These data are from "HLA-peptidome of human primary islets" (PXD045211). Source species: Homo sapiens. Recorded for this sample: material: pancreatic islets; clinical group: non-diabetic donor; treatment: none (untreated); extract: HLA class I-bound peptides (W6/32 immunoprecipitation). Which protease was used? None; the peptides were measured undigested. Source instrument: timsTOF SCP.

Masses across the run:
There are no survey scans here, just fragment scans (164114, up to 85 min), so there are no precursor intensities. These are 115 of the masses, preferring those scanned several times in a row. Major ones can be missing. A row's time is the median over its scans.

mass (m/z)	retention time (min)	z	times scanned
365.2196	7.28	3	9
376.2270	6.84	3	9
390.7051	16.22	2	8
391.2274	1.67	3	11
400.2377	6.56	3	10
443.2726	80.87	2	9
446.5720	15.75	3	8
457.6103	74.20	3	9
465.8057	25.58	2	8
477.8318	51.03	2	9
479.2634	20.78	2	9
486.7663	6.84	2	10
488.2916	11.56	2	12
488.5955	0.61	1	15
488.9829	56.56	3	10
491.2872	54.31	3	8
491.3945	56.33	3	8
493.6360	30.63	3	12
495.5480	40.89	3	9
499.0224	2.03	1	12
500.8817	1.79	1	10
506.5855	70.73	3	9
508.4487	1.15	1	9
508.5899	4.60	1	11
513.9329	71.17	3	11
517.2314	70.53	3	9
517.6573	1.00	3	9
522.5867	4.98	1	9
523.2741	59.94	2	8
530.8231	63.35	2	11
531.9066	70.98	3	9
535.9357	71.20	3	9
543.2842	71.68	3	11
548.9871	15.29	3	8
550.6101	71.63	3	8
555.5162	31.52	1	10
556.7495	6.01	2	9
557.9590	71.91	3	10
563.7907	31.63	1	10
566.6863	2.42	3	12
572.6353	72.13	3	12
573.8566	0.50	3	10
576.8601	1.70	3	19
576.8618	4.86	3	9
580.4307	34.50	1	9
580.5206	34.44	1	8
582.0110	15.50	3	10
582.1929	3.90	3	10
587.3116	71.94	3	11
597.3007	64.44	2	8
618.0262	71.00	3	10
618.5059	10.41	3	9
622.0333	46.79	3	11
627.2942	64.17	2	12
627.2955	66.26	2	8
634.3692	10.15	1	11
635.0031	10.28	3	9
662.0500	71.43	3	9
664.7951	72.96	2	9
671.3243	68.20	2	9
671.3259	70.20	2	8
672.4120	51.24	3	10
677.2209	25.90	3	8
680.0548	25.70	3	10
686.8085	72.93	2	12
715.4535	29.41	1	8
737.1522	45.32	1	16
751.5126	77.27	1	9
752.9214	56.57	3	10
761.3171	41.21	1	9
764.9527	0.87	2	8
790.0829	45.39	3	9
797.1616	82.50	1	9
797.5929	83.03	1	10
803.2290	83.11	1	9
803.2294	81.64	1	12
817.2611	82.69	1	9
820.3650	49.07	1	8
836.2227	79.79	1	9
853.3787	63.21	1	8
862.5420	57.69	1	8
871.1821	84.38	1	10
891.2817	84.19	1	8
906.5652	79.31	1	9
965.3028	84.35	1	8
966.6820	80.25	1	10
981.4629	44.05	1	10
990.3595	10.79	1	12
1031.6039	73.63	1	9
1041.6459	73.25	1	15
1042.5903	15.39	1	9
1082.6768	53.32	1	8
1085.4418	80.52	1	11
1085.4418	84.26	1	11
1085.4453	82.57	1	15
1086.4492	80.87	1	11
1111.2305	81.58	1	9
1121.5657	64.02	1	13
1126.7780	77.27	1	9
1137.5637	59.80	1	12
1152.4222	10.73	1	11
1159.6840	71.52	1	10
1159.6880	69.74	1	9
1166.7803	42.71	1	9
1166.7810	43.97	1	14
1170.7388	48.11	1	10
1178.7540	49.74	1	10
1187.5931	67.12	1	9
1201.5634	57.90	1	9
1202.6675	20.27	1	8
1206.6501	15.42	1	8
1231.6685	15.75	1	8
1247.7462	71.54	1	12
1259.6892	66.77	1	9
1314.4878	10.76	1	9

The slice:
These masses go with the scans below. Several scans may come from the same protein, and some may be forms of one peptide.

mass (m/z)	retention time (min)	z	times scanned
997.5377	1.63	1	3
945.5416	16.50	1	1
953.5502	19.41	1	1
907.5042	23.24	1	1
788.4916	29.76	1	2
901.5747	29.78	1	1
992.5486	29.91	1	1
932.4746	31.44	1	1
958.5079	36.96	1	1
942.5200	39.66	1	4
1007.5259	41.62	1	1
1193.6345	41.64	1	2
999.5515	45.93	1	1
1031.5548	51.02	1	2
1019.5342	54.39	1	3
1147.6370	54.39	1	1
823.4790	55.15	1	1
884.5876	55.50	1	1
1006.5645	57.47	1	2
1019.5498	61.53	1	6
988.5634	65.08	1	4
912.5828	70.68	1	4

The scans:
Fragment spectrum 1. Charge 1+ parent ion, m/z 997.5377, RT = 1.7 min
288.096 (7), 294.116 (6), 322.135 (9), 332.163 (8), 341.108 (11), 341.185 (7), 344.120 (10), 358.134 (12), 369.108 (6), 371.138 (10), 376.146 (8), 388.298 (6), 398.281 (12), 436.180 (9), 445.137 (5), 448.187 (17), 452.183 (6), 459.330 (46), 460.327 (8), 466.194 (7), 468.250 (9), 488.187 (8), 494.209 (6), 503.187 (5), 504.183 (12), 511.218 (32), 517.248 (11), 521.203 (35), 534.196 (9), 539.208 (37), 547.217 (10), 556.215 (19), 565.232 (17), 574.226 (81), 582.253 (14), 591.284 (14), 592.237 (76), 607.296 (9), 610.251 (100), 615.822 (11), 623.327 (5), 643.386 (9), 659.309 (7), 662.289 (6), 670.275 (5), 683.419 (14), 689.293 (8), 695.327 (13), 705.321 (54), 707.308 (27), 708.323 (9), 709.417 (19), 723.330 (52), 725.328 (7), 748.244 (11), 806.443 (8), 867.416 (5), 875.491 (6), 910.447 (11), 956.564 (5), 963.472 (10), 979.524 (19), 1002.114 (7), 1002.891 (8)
Match: SSNSYAIKK
Certainty: 99%
Alternatives: none in contention
From: Small ribosomal subunit protein uS7 (RPS5, P46782)
Annotated peaks:
- SYA internal, 322.14
- b4-H2O, 358.13
- b4, 376.15
- y3, 388.30
- NSYA internal, 436.18
- SNSY internal, 452.18
- y4, 459.33
- y4 iso1, 460.33
- a5, 511.22
- b5-H2O, 521.20
- b5, 539.21
- a6, 582.25
- b6-H2O, 592.24
- b6, 610.25
- a7, 695.33
- b7-H2O, 705.32
- y6, 709.42
- b7, 723.33
- y7-NH3, 806.44
- prec-H2O, 979.52

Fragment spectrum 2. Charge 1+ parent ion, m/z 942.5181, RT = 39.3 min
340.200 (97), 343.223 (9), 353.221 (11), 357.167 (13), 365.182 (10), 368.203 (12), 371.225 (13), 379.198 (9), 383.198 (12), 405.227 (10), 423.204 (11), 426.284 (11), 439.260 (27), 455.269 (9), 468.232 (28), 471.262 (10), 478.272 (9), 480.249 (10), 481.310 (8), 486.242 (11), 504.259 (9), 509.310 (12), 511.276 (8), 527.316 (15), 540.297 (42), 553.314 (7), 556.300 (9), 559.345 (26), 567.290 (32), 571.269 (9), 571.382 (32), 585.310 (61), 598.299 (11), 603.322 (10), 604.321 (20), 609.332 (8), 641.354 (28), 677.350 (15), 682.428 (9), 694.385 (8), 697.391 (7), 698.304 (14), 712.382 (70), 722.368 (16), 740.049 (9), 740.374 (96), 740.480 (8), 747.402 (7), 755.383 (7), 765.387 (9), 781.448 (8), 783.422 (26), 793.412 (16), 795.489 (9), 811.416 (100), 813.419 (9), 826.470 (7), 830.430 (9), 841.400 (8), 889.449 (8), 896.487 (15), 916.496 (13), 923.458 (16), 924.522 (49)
Match: GLMTTVHAI
Certainty: 99%
Alternatives: none in contention
From: Glyceraldehyde-3-phosphate dehydrogenase (GAPDH, P04406)
Annotated peaks:
- y3, 340.20
- y4, 439.26
- b5-H2O, 486.24
- b5, 504.26
- y5, 540.30
- b6-H2O, 585.31
- b6, 603.32
- y6, 641.35
- a7, 712.38
- b7-H2O, 722.37
- b7, 740.37
- a8, 783.42
- b8-H2O, 793.41
- b8, 811.42
- prec-H2O, 924.52

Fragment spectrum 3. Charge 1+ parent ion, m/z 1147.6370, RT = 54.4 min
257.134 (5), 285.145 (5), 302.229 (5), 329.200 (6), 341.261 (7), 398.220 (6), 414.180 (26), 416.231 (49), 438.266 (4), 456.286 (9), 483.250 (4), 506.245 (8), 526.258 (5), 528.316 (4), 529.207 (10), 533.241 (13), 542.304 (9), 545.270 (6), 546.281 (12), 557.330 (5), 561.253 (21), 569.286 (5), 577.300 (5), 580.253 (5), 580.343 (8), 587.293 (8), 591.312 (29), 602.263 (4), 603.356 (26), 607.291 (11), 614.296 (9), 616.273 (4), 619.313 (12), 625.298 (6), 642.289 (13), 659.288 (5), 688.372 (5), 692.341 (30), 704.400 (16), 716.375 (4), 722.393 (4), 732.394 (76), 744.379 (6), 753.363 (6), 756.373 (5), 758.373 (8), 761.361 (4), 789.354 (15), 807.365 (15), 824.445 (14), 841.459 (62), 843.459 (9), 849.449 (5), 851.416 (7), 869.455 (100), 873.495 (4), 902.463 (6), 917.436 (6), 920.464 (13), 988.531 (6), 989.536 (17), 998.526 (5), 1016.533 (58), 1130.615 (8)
Match: KVLDFEHFL
Certainty: 99%
Alternatives: none in contention
From: Myosin light polypeptide 6 (MYL6, P60660)
Annotated peaks:
- b3, 341.26
- y3-H2O, 398.22
- FEH internal, 414.18
- y3, 416.23
- b4-H2O, 438.27
- b4, 456.29
- DFEH internal, 529.21
- y4, 545.27
- FEHF internal, 561.25
- b5, 603.36
- y5, 692.34
- a6, 704.40
- b6, 732.39
- y6-H2O, 789.35
- y6, 807.37
- a7, 841.46
- b7-H2O, 851.42
- b7, 869.46
- y7-H2O, 902.46
- y7, 920.46
- a8, 988.53
- b8-H2O, 998.53
- b8, 1016.53
- prec-NH3, 1130.62

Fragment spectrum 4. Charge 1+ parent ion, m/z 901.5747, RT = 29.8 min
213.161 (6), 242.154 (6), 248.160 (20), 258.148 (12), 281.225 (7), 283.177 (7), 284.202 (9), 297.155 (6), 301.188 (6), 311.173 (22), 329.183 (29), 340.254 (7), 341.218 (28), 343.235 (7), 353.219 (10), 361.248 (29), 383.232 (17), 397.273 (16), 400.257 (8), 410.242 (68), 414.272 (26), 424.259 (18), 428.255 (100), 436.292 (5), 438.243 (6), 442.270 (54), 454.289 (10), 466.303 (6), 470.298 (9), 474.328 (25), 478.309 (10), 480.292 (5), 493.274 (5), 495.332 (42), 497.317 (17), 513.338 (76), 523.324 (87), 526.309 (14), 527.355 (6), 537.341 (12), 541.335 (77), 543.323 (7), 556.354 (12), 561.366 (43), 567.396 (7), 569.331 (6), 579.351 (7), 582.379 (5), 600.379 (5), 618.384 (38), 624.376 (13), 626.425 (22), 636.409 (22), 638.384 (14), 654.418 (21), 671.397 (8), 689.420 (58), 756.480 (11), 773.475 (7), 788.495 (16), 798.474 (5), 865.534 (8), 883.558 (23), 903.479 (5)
Match: IVAGSLITK
Certainty: 99%
Alternatives: none in contention
From: Pre-mRNA-processing factor 40 homolog A (PRPF40A, O75400)
Annotated peaks:
- b2, 213.16
- y2, 248.16
- GSL internal, 258.15
- b3, 284.20
- AGSL internal, 329.18
- b4, 341.22
- y3-H2O, 343.24
- y3, 361.25
- a5, 400.26
- b5-H2O, 410.24
- b5, 428.26
- y4, 474.33
- a6, 513.34
- b6-H2O, 523.32
- b6, 541.34
- y5, 561.37
- y6-H2O, 600.38
- y6, 618.38
- a7, 626.43
- b7-H2O, 636.41
- b7, 654.42
- y7-H2O, 671.40
- y7, 689.42
- y8, 788.50
- prec-H2O, 883.56

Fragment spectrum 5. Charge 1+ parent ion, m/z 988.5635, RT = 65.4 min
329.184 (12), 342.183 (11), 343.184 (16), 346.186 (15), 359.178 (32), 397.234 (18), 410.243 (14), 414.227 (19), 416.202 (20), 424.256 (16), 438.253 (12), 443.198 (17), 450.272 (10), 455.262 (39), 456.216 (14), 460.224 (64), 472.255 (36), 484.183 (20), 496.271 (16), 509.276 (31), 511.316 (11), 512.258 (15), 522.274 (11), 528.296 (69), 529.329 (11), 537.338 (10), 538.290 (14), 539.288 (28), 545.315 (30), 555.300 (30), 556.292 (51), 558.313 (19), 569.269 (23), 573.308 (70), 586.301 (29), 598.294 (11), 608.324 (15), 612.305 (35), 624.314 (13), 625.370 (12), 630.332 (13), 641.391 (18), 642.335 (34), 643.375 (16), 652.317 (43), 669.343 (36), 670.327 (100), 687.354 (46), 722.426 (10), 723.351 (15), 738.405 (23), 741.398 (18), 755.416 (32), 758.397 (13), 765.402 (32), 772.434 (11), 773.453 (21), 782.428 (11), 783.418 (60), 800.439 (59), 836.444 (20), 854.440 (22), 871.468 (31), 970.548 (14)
Match: TLMNLGGLAV
Certainty: 99%
Alternatives: none in contention
From: Transgelin-2 (TAGLN2, P37802)
Annotated peaks:
- NLGG internal, 342.18
- b3, 346.19
- LMN internal, 359.18
- MNLG internal, 416.20
- b4, 460.22
- LMNL internal, 472.26
- y6, 529.33
- a5, 545.32
- b5-H2O, 555.30
- b5-NH3, 556.29
- b5, 573.31
- b6, 630.33
- y7, 643.38
- b7-H2O, 669.34
- b7-NH3, 670.33
- b7, 687.35
- a8, 772.43
- b8-H2O, 782.43
- b8-NH3, 783.42
- b8, 800.44
- b9-NH3, 854.44
- b9, 871.47
- prec-H2O, 970.55

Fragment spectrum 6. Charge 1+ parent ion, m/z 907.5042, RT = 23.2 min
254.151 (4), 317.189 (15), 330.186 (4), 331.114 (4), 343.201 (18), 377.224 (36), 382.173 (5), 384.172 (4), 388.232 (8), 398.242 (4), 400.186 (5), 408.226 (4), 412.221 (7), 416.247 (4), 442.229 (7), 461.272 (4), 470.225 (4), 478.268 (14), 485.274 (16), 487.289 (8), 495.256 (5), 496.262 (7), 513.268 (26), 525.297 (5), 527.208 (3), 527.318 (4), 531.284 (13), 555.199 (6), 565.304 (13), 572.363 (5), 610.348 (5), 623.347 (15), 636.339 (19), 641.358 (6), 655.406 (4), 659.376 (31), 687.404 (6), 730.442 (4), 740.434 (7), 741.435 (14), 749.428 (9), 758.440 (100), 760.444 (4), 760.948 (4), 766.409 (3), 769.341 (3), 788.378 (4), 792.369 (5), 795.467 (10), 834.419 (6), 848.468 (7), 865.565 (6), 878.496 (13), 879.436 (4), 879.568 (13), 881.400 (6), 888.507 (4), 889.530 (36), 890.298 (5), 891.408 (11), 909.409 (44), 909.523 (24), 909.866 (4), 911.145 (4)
Match: SAIASTKVM
Certainty: 99%
Alternatives: none in contention
From: Armadillo repeat-containing protein 1 (ARMC1, Q9NVT9)
Annotated peaks:
- STK internal, 317.19
- b4, 343.20
- y3, 377.22
- b5-H2O, 412.22
- STKV internal, 416.25
- y4, 478.27
- b6-H2O, 513.27
- b6, 531.28
- y5, 565.30
- y6, 636.34
- b7-H2O, 641.36
- b7, 659.38
- a8, 730.44
- b8-H2O, 740.43
- b8-NH3, 741.44
- y7, 749.43
- b8, 758.44

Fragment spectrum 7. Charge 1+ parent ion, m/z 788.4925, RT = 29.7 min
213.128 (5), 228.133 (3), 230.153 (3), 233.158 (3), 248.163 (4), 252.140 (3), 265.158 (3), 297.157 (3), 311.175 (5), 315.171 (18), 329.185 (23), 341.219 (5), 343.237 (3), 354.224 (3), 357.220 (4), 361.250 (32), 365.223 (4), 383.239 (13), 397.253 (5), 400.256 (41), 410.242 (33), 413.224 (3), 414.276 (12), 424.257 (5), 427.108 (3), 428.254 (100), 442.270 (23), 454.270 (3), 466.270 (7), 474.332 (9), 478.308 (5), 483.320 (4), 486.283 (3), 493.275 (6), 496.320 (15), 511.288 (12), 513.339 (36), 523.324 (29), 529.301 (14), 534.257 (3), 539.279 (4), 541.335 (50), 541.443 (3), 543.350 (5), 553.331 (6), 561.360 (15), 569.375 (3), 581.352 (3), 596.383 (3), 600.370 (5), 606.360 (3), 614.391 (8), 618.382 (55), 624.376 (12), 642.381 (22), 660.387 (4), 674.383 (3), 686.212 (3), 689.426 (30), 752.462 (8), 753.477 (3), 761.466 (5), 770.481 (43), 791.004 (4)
Compared with scan 4, this peptide measures about 113.08 Da lighter. Shared peaks include scan 4's y2, y3, y4, y5, y6 and y7. Moved by the same mass: scan 4's b4 to 228.13 (b3 here), b5 to 315.17 (b4 here), b6 to 428.25 (b5 here), b7 to 541.34 (b6 here).
Match: VAGSLITK
Certainty: 90%
Alternatives: VAGSIITK (10%)
The I/L forms fit the peaks equally well.
From: Pre-mRNA-processing factor 40 homolog A (PRPF40A, O75400) (or a close relative)
Annotated peaks for the first candidate:
- b3, 228.13
- y2-H2O, 230.15
- y2, 248.16
- b4-H2O, 297.16
- b4, 315.17
- AGSL internal, 329.19
- y3-H2O, 343.24
- y3, 361.25
- a5, 400.26
- b5-H2O, 410.24
- b5, 428.25
- y4, 474.33
- a6, 513.34
- b6-H2O, 523.32
- b6, 541.34
- y5-H2O, 543.35
- y5, 561.36
- y6-H2O, 600.37
- a7, 614.39
- y6, 618.38
- b7-H2O, 624.38
- b7, 642.38
- y7, 689.43
- prec-H2O, 770.48

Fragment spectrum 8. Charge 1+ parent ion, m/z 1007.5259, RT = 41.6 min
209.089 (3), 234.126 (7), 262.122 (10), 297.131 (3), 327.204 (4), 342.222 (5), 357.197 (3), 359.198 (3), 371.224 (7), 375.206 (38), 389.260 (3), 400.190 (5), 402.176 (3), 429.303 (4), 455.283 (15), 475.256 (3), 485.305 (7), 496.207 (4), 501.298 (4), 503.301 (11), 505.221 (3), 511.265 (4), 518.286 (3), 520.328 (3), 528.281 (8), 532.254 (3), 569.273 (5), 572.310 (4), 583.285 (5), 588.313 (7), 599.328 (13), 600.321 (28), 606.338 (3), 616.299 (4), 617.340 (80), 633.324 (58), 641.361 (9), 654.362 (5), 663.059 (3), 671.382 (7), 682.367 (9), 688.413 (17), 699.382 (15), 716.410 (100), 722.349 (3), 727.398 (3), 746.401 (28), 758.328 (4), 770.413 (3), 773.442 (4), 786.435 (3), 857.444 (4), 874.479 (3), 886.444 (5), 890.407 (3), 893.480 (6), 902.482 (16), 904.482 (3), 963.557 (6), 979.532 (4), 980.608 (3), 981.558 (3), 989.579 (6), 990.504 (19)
Match: NFLKNVGES
Certainty: 99%
Alternatives: none in contention
From: Sequestosome-1 (SQSTM1, Q13501)
Annotated peaks:
- a2, 234.13
- b2, 262.12
- b3, 375.21
- FLK internal, 389.26
- NVGE internal, 400.19
- b4-H2O, 485.31
- b4, 503.30
- y5, 505.22
- b5-H2O, 599.33
- b5-NH3, 600.32
- y6-NH3, 616.30
- b5, 617.34
- y6, 633.32
- a6, 688.41
- b6-NH3, 699.38
- b6, 716.41
- y7, 746.40
- b7, 773.44
- a8, 874.48
- y8, 893.48
- b8, 902.48
- prec-NH3, 990.50

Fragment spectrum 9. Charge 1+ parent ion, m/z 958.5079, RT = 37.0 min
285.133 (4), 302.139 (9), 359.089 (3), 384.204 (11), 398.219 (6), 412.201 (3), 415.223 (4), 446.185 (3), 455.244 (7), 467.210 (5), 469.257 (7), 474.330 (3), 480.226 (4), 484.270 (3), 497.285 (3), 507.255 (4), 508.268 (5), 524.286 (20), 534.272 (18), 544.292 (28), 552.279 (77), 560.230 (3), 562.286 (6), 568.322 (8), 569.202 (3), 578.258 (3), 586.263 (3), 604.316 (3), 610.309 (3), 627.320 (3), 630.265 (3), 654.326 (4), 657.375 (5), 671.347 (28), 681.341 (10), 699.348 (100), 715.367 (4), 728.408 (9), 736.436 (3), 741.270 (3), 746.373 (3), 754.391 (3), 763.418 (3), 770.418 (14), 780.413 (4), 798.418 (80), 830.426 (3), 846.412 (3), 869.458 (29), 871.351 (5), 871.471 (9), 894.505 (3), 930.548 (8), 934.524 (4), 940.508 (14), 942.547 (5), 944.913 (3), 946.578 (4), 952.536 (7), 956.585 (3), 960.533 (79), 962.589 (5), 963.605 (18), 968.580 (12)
Match: TEALHFVAA
Certainty: 99%
Alternatives: none in contention
From: Major centromere autoantigen B (CENPB, P07199)
Annotated peaks:
- HF internal, 285.13
- b3, 302.14
- HFV internal, 384.20
- LHF internal, 398.22
- b4, 415.22
- HFVA internal, 455.24
- ALHF internal, 469.26
- LHFV internal, 497.29
- a5, 524.29
- b5-H2O, 534.27
- y5, 544.29
- b5, 552.28
- y6, 657.38
- a6, 671.35
- b6-H2O, 681.34
- b6, 699.35
- y7, 728.41
- a7, 770.42
- b7-H2O, 780.41
- b7, 798.42
- b8, 869.46
- prec-H2O, 940.51

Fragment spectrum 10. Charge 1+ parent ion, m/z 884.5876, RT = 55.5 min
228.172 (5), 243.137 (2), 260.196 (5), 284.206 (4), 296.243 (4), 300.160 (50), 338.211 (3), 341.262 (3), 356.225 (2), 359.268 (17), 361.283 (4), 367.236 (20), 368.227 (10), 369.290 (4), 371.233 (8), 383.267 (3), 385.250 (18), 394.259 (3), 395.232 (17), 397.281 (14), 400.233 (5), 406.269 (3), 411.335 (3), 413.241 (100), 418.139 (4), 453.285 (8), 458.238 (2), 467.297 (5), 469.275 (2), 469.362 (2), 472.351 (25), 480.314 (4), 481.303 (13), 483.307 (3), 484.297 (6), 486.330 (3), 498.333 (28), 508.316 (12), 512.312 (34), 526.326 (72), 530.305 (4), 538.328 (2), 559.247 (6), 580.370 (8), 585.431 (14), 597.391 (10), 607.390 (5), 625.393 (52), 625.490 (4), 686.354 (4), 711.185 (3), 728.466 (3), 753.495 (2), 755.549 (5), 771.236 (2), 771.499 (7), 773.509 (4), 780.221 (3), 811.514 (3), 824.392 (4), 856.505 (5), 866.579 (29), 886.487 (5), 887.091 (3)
Match: EGLLIVKI
Certainty: 45%
Alternatives: EGLLIVKL (45%)
The I/L forms fit the peaks equally well.
From: Zinc finger protein 165 (ZNF165, P49910) (or a close relative)
Annotated peaks for the first candidate:
- VK internal, 228.17
- y2, 260.20
- b3, 300.16
- y3-H2O, 341.26
- y3, 359.27
- a4, 385.25
- b4-H2O, 395.23
- GLLI internal, 397.28
- b4, 413.24
- y4, 472.35
- a5, 498.33
- b5-H2O, 508.32
- b5, 526.33
- y5, 585.43
- a6, 597.39
- b6-H2O, 607.39
- b6, 625.39
- b7, 753.50
- y7, 755.55
- prec-H2O, 866.58

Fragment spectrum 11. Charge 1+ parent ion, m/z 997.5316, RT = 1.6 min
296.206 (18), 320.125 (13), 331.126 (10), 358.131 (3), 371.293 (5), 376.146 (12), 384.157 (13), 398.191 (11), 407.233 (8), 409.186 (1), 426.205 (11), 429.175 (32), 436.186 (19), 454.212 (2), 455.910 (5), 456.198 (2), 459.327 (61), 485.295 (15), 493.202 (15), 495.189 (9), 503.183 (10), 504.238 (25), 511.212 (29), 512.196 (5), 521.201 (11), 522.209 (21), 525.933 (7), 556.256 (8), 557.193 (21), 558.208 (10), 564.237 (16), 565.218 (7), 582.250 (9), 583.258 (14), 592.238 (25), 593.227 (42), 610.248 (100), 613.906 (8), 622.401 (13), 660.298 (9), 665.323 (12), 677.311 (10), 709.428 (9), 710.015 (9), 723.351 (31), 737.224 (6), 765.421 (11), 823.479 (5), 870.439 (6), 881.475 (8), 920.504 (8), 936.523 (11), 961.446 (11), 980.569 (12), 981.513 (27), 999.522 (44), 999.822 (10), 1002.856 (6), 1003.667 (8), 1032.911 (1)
Same precursor as scan 1 and at about the same time. Shared peaks include scan 1's b4, b6, y4 and y6.
Match: SSNSYAIKK
Certainty: 99%
Alternatives: none in contention
From: Small ribosomal subunit protein uS7 (RPS5, P46782)
Annotated peaks:
- b4-H2O, 358.13
- b4, 376.15
- NSYA internal, 436.19
- y4, 459.33
- b5-H2O, 521.20
- a6, 582.25
- b6-H2O, 592.24
- b6-NH3, 593.23
- b6, 610.25
- y5, 622.40
- y6, 709.43
- b7, 723.35
- y7, 823.48

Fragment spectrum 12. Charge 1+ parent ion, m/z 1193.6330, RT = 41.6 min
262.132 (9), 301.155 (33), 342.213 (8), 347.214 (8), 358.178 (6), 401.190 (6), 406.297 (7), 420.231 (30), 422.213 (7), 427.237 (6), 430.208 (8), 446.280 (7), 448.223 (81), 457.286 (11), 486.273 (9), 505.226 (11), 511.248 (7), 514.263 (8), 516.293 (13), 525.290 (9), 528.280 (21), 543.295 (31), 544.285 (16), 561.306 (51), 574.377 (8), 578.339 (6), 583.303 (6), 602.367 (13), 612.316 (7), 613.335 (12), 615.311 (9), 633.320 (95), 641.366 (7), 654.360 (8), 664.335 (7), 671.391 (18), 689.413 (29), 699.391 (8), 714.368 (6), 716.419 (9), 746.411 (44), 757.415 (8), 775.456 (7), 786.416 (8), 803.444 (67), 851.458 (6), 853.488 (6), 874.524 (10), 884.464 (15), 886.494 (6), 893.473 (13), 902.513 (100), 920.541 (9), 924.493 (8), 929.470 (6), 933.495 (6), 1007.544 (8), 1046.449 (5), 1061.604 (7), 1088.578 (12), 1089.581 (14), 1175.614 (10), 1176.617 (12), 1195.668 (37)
Compared with scan 8, this peptide measures about 186.11 Da heavier. Shared peaks include scan 8's y5, y6, y7 and y8. Moved by the same mass: scan 8's b2 to 448.22 (b4 here), b3 to 561.31 (b5 here), b4 to 689.41 (b6 here), b5 to 803.44 (b7 here), b6 to 902.51 (b8 here).
Match: SVNFLKNVGES
Certainty: 99%
Alternatives: none in contention
From: Sequestosome-1 (SQSTM1, Q13501)
Annotated peaks:
- b3, 301.16
- KNV internal, 342.21
- a4, 420.23
- b4, 448.22
- y5, 505.23
- b5-H2O, 543.30
- b5-NH3, 544.29
- b5, 561.31
- y6-H2O, 615.31
- y6, 633.32
- b6-H2O, 671.39
- b6, 689.41
- y7, 746.41
- a7, 775.46
- b7-NH3, 786.42
- b7, 803.44
- a8, 874.52
- y8, 893.47
- b8, 902.51
- y9, 1007.54
- b10, 1088.58
- y10-NH3, 1089.58
- prec-H2O, 1175.61
- prec-NH3, 1176.62

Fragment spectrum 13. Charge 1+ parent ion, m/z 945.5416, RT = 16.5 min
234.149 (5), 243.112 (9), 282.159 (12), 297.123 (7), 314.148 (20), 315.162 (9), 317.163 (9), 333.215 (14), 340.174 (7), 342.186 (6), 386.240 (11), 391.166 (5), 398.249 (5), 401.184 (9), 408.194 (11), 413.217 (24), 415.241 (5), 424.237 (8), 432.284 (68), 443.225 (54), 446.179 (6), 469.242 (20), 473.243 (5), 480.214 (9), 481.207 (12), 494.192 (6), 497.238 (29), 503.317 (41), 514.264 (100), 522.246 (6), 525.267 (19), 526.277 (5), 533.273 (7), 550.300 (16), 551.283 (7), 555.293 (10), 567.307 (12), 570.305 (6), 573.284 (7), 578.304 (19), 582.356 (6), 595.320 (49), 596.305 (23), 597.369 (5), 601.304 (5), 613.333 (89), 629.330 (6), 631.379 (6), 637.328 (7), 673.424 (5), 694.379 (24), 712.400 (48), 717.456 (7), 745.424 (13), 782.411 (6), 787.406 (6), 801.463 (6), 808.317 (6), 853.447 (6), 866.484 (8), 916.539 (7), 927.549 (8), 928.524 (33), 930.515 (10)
Match: SLNQAVVSK
Certainty: 99%
Alternatives: none in contention
From: COP9 signalosome complex subunit 2 (COPS2, P61201)
Annotated peaks:
- y2, 234.15
- NQ internal, 243.11
- NQA internal, 314.15
- y3, 333.22
- NQAV internal, 413.22
- y4, 432.28
- b4, 443.23
- b5-NH3, 497.24
- y5, 503.32
- b5, 514.26
- b6-H2O, 595.32
- b6-NH3, 596.31
- b6, 613.33
- y6, 631.38
- b7, 712.40
- y7, 745.42
- b8-NH3, 782.41

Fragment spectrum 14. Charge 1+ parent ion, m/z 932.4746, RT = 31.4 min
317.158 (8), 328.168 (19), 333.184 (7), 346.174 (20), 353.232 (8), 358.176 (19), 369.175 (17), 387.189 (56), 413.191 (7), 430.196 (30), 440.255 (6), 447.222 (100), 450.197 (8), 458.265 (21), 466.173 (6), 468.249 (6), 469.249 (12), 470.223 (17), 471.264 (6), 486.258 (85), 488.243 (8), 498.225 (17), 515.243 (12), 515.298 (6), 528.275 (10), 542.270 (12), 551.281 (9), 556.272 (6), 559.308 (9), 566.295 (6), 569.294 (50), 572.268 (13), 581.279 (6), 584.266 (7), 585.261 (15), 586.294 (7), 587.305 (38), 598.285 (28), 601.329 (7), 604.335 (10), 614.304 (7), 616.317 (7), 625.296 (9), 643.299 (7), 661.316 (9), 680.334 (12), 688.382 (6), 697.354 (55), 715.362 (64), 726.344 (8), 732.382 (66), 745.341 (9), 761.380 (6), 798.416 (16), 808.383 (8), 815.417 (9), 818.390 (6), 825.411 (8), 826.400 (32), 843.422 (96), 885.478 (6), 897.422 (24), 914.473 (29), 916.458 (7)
Match: SLADVTQQA
Certainty: 99%
Alternatives: none in contention
From: Receptor-type tyrosine-protein phosphatase-like N (PTPRN, Q16849)
Annotated peaks:
- y3-H2O, 328.17
- y3, 346.17
- TQQ internal, 358.18
- b4-H2O, 369.18
- b4, 387.19
- y4-NH3, 430.20
- y4, 447.22
- a5, 458.27
- b5-H2O, 468.25
- b5, 486.26
- y5-H2O, 528.28
- a6, 559.31
- b6-H2O, 569.29
- b6, 587.31
- y6-H2O, 643.30
- y6, 661.32
- b7-H2O, 697.35
- b7, 715.36
- a8, 815.42
- b8-H2O, 825.41
- b8-NH3, 826.40
- b8, 843.42

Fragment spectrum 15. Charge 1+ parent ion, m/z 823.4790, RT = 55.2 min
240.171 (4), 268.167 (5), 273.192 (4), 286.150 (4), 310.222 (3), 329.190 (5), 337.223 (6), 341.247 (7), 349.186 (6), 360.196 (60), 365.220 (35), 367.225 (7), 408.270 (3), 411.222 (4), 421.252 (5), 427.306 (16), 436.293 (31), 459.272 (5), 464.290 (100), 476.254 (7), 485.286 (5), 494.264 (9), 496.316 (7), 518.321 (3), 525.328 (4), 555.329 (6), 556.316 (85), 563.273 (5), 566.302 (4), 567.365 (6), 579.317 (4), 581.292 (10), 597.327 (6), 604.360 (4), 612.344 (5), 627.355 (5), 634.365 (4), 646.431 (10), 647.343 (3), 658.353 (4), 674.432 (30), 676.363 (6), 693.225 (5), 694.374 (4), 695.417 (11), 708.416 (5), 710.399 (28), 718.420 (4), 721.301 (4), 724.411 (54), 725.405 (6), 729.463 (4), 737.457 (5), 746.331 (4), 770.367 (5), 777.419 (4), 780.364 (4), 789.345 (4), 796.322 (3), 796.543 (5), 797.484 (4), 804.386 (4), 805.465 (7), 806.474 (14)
Match: VPAPVPLM
Certainty: 99%
Alternatives: none in contention
From: Serine/arginine repetitive matrix protein 2 (SRRM2, Q9UQ35)
Annotated peaks:
- a3, 240.17
- b3, 268.17
- a4, 337.22
- y3, 360.20
- b4, 365.22
- a5, 436.29
- y4, 459.27
- b5, 464.29
- y5, 556.32
- y6, 627.36
- a7, 646.43
- b7, 674.43
- y7, 724.41
- y7 iso1, 725.41
- prec-H2O, 805.47

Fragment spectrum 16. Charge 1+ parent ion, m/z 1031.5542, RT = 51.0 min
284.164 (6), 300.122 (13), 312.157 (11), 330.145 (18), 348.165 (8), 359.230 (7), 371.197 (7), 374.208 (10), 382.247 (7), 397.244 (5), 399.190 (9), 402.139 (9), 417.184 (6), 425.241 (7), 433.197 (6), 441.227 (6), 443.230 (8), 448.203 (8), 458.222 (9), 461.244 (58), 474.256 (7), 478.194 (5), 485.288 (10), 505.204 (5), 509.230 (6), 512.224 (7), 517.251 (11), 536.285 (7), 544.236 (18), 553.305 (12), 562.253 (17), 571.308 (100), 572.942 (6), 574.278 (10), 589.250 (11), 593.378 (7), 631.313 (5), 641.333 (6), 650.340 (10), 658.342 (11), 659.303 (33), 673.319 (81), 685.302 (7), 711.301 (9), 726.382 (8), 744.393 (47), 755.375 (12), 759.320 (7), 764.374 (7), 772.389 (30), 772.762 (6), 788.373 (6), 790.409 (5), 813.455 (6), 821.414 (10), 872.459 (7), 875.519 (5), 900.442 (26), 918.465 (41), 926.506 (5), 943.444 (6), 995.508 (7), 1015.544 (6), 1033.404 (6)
Match: IPYSPDVQI
Certainty: 99%
Alternatives: none in contention
From: ER membrane protein complex subunit 1 (EMC1, Q8N766)
Annotated peaks:
- SPD internal, 300.12
- PDV internal, 312.16
- y3, 359.23
- b3, 374.21
- SPDV internal, 399.19
- b4-H2O, 443.23
- b4, 461.24
- y4, 474.26
- y5-H2O, 553.31
- y5, 571.31
- y6, 658.34
- PYSPDV internal, 659.30
- b6, 673.32
- a7, 744.39
- b7, 772.39
- y7, 821.41
- a8, 872.46
- b8, 900.44
- y8, 918.47

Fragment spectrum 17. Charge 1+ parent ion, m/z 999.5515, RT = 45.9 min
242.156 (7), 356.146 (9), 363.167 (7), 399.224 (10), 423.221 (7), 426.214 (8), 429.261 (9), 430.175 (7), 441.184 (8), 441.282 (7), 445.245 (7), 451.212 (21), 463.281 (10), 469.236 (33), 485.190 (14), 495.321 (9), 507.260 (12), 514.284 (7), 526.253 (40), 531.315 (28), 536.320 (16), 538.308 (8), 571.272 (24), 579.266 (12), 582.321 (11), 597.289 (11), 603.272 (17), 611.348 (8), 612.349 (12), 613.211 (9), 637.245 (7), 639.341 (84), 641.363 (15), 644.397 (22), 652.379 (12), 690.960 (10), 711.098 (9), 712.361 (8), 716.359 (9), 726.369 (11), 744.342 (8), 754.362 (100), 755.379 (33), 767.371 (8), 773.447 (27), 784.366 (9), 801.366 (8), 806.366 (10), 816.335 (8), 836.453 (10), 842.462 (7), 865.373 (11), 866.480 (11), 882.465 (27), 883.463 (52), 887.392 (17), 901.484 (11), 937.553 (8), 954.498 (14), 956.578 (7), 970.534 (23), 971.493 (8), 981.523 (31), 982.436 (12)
Match: PEELGLDKV
Certainty: 99%
Alternatives: none in contention
From: Cytochrome c oxidase subunit 5A, mitochondrial (COX5A, P20674)
Annotated peaks:
- b3, 356.15
- LGLD internal, 399.22
- b4-H2O, 451.21
- b4, 469.24
- y5-NH3, 514.28
- b5, 526.25
- y5, 531.32
- a6, 611.35
- b6, 639.34
- y6, 644.40
- a7, 726.37
- b7, 754.36
- y7, 773.45
- b8, 882.47
- prec-H2O, 981.52

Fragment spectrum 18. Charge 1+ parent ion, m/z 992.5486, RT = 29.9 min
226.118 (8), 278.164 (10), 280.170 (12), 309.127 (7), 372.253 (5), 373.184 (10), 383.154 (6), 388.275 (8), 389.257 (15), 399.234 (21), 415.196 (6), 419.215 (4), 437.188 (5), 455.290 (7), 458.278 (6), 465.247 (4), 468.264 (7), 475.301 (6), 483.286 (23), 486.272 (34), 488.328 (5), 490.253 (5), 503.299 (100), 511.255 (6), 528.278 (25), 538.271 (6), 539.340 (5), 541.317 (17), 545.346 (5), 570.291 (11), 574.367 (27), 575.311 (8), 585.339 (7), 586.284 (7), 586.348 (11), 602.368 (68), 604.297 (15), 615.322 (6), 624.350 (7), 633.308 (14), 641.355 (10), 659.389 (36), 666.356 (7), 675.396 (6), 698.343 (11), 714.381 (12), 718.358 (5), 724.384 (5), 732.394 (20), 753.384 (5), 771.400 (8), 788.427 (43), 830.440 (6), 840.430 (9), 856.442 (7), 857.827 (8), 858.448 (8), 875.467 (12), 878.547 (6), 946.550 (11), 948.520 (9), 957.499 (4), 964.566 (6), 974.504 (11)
Match: FLKNVGESV
Certainty: 99%
Alternatives: none in contention
From: Sequestosome-1 (SQSTM1, Q13501)
Annotated peaks:
- b3, 389.26
- KNVG internal, 399.23
- a4, 475.30
- b4-NH3, 486.27
- y5, 490.25
- b4, 503.30
- a5, 574.37
- b5-NH3, 585.34
- y6-H2O, 586.28
- b5, 602.37
- y6, 604.30
- b6, 659.39
- y7-H2O, 714.38
- y7, 732.39
- b7-NH3, 771.40
- b7, 788.43
- b8-NH3, 858.45
- b8, 875.47

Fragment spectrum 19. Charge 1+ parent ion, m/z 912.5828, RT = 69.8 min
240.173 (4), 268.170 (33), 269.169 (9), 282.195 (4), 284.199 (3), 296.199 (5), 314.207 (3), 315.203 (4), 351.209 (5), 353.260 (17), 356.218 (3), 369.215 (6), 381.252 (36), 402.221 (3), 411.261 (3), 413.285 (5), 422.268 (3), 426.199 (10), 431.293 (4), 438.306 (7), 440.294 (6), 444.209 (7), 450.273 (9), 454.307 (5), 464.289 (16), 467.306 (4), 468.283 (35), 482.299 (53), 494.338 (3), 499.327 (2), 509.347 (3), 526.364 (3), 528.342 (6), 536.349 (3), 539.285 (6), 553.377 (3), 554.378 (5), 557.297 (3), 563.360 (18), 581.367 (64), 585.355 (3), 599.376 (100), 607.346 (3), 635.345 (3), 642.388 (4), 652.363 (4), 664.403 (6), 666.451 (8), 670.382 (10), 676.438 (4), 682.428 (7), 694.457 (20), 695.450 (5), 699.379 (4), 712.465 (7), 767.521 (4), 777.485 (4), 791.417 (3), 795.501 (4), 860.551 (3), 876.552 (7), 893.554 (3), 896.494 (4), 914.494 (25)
Match: SLIPAVLTV
Certainty: 99%
Alternatives: none in contention
From: Myogenesis-regulating glycosidase (MYORG, Q6NSJ0)
Annotated peaks:
- PAV internal, 268.17
- PAV internal iso1, 269.17
- AVL internal, 284.20
- b3, 314.21
- IPAV internal, 381.25
- b4, 411.26
- y4-H2O, 413.29
- y4, 431.29
- a5, 454.31
- b5-H2O, 464.29
- b5, 482.30
- a6, 553.38
- b6-H2O, 563.36
- b6, 581.37
- y6, 599.38
- a7, 666.45
- b7-H2O, 676.44
- b7, 694.46
- b7 iso1, 695.45
- y7, 712.47
- b8-H2O, 777.49
- b8, 795.50

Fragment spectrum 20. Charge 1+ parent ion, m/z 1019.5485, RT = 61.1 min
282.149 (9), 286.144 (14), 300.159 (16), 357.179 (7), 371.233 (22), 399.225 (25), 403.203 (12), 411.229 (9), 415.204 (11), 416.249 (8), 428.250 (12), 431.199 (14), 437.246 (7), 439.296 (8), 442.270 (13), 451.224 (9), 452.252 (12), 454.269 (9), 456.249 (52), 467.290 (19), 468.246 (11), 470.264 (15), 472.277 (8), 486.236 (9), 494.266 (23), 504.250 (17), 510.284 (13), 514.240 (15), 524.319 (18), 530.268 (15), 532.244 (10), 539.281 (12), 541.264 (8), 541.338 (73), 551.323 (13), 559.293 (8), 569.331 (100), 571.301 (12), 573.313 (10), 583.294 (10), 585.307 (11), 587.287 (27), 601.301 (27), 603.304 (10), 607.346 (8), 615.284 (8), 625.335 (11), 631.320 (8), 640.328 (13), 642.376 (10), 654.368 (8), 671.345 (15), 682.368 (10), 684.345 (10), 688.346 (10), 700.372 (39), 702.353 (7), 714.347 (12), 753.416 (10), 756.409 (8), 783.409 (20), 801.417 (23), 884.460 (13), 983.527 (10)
Match: GIVEGLMTTV
Certainty: 99%
Alternatives: none in contention
From: Glyceraldehyde-3-phosphate dehydrogenase (GAPDH, P04406) (or a close relative)
Annotated peaks:
- EGL-H2O internal, 282.15
- VEG internal, 286.14
- EGL internal, 300.16
- a4, 371.23
- b4, 399.23
- GLMT internal, 403.20
- a5, 428.25
- EGLM internal, 431.20
- y4, 451.22
- b5, 456.25
- a6, 541.34
- b6-H2O, 551.32
- b6, 569.33
- b7-H2O, 682.37
- b7, 700.37
- b8-H2O, 783.41
- b8, 801.42
- b9-H2O, 884.46

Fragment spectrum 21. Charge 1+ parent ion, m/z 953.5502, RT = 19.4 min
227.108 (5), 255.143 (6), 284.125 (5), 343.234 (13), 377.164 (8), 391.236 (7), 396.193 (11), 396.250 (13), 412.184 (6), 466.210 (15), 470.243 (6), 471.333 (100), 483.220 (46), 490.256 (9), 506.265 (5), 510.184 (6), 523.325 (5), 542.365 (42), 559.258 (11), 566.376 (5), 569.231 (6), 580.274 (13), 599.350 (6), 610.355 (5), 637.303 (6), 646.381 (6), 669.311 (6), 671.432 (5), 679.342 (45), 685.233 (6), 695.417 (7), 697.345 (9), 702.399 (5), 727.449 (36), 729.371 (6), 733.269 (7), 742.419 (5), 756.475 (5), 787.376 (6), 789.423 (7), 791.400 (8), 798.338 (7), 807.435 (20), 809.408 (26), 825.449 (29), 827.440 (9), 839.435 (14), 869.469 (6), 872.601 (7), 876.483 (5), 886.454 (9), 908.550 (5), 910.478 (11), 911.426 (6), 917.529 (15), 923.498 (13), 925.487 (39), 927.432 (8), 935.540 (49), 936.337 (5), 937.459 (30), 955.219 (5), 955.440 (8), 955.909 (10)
Match: PEGQAPVKK
Certainty: 98%
Alternatives: none in contention
From: Transgelin-2 (TAGLN2, P37802)
Annotated peaks:
- b3, 284.13
- b4, 412.18
- y4, 471.33
- b5, 483.22
- y5, 542.37
- b6, 580.27
- b7, 679.34
- y7, 727.45
- b8-H2O, 789.42
- b8, 807.44
- prec-H2O, 935.54

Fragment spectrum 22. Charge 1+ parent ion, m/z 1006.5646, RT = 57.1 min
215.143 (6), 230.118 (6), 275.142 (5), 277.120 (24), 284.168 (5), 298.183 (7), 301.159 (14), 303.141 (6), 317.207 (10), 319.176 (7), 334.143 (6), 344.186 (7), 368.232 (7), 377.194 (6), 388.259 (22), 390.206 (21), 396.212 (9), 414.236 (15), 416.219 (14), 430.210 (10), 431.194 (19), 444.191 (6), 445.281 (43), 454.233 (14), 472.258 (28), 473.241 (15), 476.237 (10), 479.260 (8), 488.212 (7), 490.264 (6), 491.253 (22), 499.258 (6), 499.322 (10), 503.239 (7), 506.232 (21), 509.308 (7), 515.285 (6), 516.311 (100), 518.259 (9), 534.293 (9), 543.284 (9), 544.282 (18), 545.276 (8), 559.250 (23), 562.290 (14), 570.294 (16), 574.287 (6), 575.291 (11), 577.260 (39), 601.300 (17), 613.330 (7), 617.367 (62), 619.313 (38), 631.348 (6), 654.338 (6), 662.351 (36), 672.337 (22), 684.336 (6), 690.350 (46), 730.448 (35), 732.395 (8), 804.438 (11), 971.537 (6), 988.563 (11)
Match: FEITAGALGK
Certainty: 99%
Alternatives: none in contention
From: Charged multivesicular body protein 3 (CHMP3, Q9Y3E7)
Annotated peaks:
- IT internal, 215.14
- TAG internal, 230.12
- b2, 277.12
- EIT internal, 344.19
- y4, 388.26
- b3, 390.21
- y5, 445.28
- b4, 491.25
- y6, 516.31
- a5, 534.29
- b5-H2O, 544.28
- b5-H2O iso1, 545.28
- b5, 562.29
- b6-H2O, 601.30
- y7, 617.37
- b6, 619.31
- a7, 662.35
- b7-H2O, 672.34
- b7, 690.35
- y8, 730.45
- prec-H2O, 988.56

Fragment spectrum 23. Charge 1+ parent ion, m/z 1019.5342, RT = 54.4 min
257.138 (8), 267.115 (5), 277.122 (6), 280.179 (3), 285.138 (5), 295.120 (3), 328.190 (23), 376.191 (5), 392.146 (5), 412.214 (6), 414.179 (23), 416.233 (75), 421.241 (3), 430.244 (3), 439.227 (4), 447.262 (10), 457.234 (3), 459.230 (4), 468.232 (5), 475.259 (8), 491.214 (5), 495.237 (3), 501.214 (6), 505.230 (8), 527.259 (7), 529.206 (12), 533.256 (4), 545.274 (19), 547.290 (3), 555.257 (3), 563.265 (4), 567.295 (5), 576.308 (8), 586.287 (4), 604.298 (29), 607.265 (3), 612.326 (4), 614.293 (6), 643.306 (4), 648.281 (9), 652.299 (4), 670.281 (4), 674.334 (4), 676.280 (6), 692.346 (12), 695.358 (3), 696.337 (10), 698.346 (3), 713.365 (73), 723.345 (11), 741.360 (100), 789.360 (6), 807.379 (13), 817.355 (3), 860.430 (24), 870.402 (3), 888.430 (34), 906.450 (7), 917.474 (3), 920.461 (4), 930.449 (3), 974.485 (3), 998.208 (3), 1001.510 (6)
Against scan 3, this peptide measures about 128.10 Da lighter. Recurring here: that scan's y3, y4, y5, y6 and y7. Shifted by that mass: that scan's b4 to 328.19 (b3 here), b5 to 475.26 (b4 here), b6 to 604.30 (b5 here), b7 to 741.36 (b6 here), b8 to 888.43 (b7 here).
Match: VLDFEHFL
Certainty: 99%
Alternatives: none in contention
From: Myosin light polypeptide 6 (MYL6, P60660)
Annotated peaks:
- HF-CO internal, 257.14
- EH internal, 267.12
- FE internal, 277.12
- HF internal, 285.14
- b3, 328.19
- LDF internal, 376.19
- DFE internal, 392.15
- FEH internal, 414.18
- y3, 416.23
- a4, 447.26
- b4, 475.26
- LDFE internal, 505.23
- y4-H2O, 527.26
- DFEH internal, 529.21
- y4, 545.27
- a5, 576.31
- b5-H2O, 586.29
- b5, 604.30
- y5-H2O, 674.33
- y5, 692.35
- a6, 713.37
- b6-H2O, 723.35
- b6, 741.36
- y6-H2O, 789.36
- y6, 807.38
- a7, 860.43
- b7, 888.43
- y7, 920.46
- prec-H2O, 1001.51

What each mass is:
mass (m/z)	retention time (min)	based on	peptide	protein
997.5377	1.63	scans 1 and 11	SSNSYAIKK	RPS5
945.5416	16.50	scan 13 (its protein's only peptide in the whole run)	SLNQAVVSK	COPS2 (rests on one peptide)
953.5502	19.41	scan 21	PEGQAPVKK	TAGLN2
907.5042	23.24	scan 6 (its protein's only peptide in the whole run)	SAIASTKVM	ARMC1 (rests on one peptide)
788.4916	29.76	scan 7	VAGSLITK	PRPF40A (or a close relative)
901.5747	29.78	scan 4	IVAGSLITK	PRPF40A
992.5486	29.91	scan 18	FLKNVGESV	SQSTM1
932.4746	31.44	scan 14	SLADVTQQA	PTPRN
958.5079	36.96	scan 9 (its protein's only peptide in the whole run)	TEALHFVAA	CENPB (rests on one peptide)
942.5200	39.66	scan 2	GLMTTVHAI	GAPDH
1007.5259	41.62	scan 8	NFLKNVGES	SQSTM1
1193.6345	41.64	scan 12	SVNFLKNVGES	SQSTM1
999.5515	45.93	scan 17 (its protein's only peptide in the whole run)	PEELGLDKV	COX5A (rests on one peptide)
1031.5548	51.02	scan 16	IPYSPDVQI	EMC1
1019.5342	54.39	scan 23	VLDFEHFL	MYL6
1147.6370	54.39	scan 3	KVLDFEHFL	MYL6
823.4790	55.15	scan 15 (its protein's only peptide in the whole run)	VPAPVPLM	SRRM2 (rests on one peptide)
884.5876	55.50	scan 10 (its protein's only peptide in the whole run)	EGLLIVKI (I or L uncertain)	ZNF165 (or a close relative) (rests on one peptide)
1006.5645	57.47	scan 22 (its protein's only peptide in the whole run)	FEITAGALGK	CHMP3 (rests on one peptide)
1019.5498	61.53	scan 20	GIVEGLMTTV	GAPDH (or a close relative)
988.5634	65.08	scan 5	TLMNLGGLAV	TAGLN2
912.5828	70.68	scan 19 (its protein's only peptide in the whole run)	SLIPAVLTV	MYORG (rests on one peptide)

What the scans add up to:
- Scans 2 and 20: 2 peptides of Glyceraldehyde-3-phosphate dehydrogenase (GAPDH, P04406). These scans cover residues 169-181 of its 335 residues. 1 of the peptides could also come from a close relative.
- Scans 3 and 23: 2 peptides of Myosin light polypeptide 6 (MYL6, P60660). These scans cover residues 63-71 of its 151 residues.
- Scans 4 and 7: 2 peptides of Pre-mRNA-processing factor 40 homolog A (PRPF40A, O75400). These scans cover residues 225-233 of its 957 residues. 1 of the peptides could also come from a close relative.
- Scans 5 and 21: 2 peptides of Transgelin-2 (TAGLN2, P37802). These scans cover residues 71-79 and 128-137 of its 199 residues.
- Scans 8, 12 and 18: 3 peptides of Sequestosome-1 (SQSTM1, Q13501). These scans cover residues 233-244 of its 440 residues.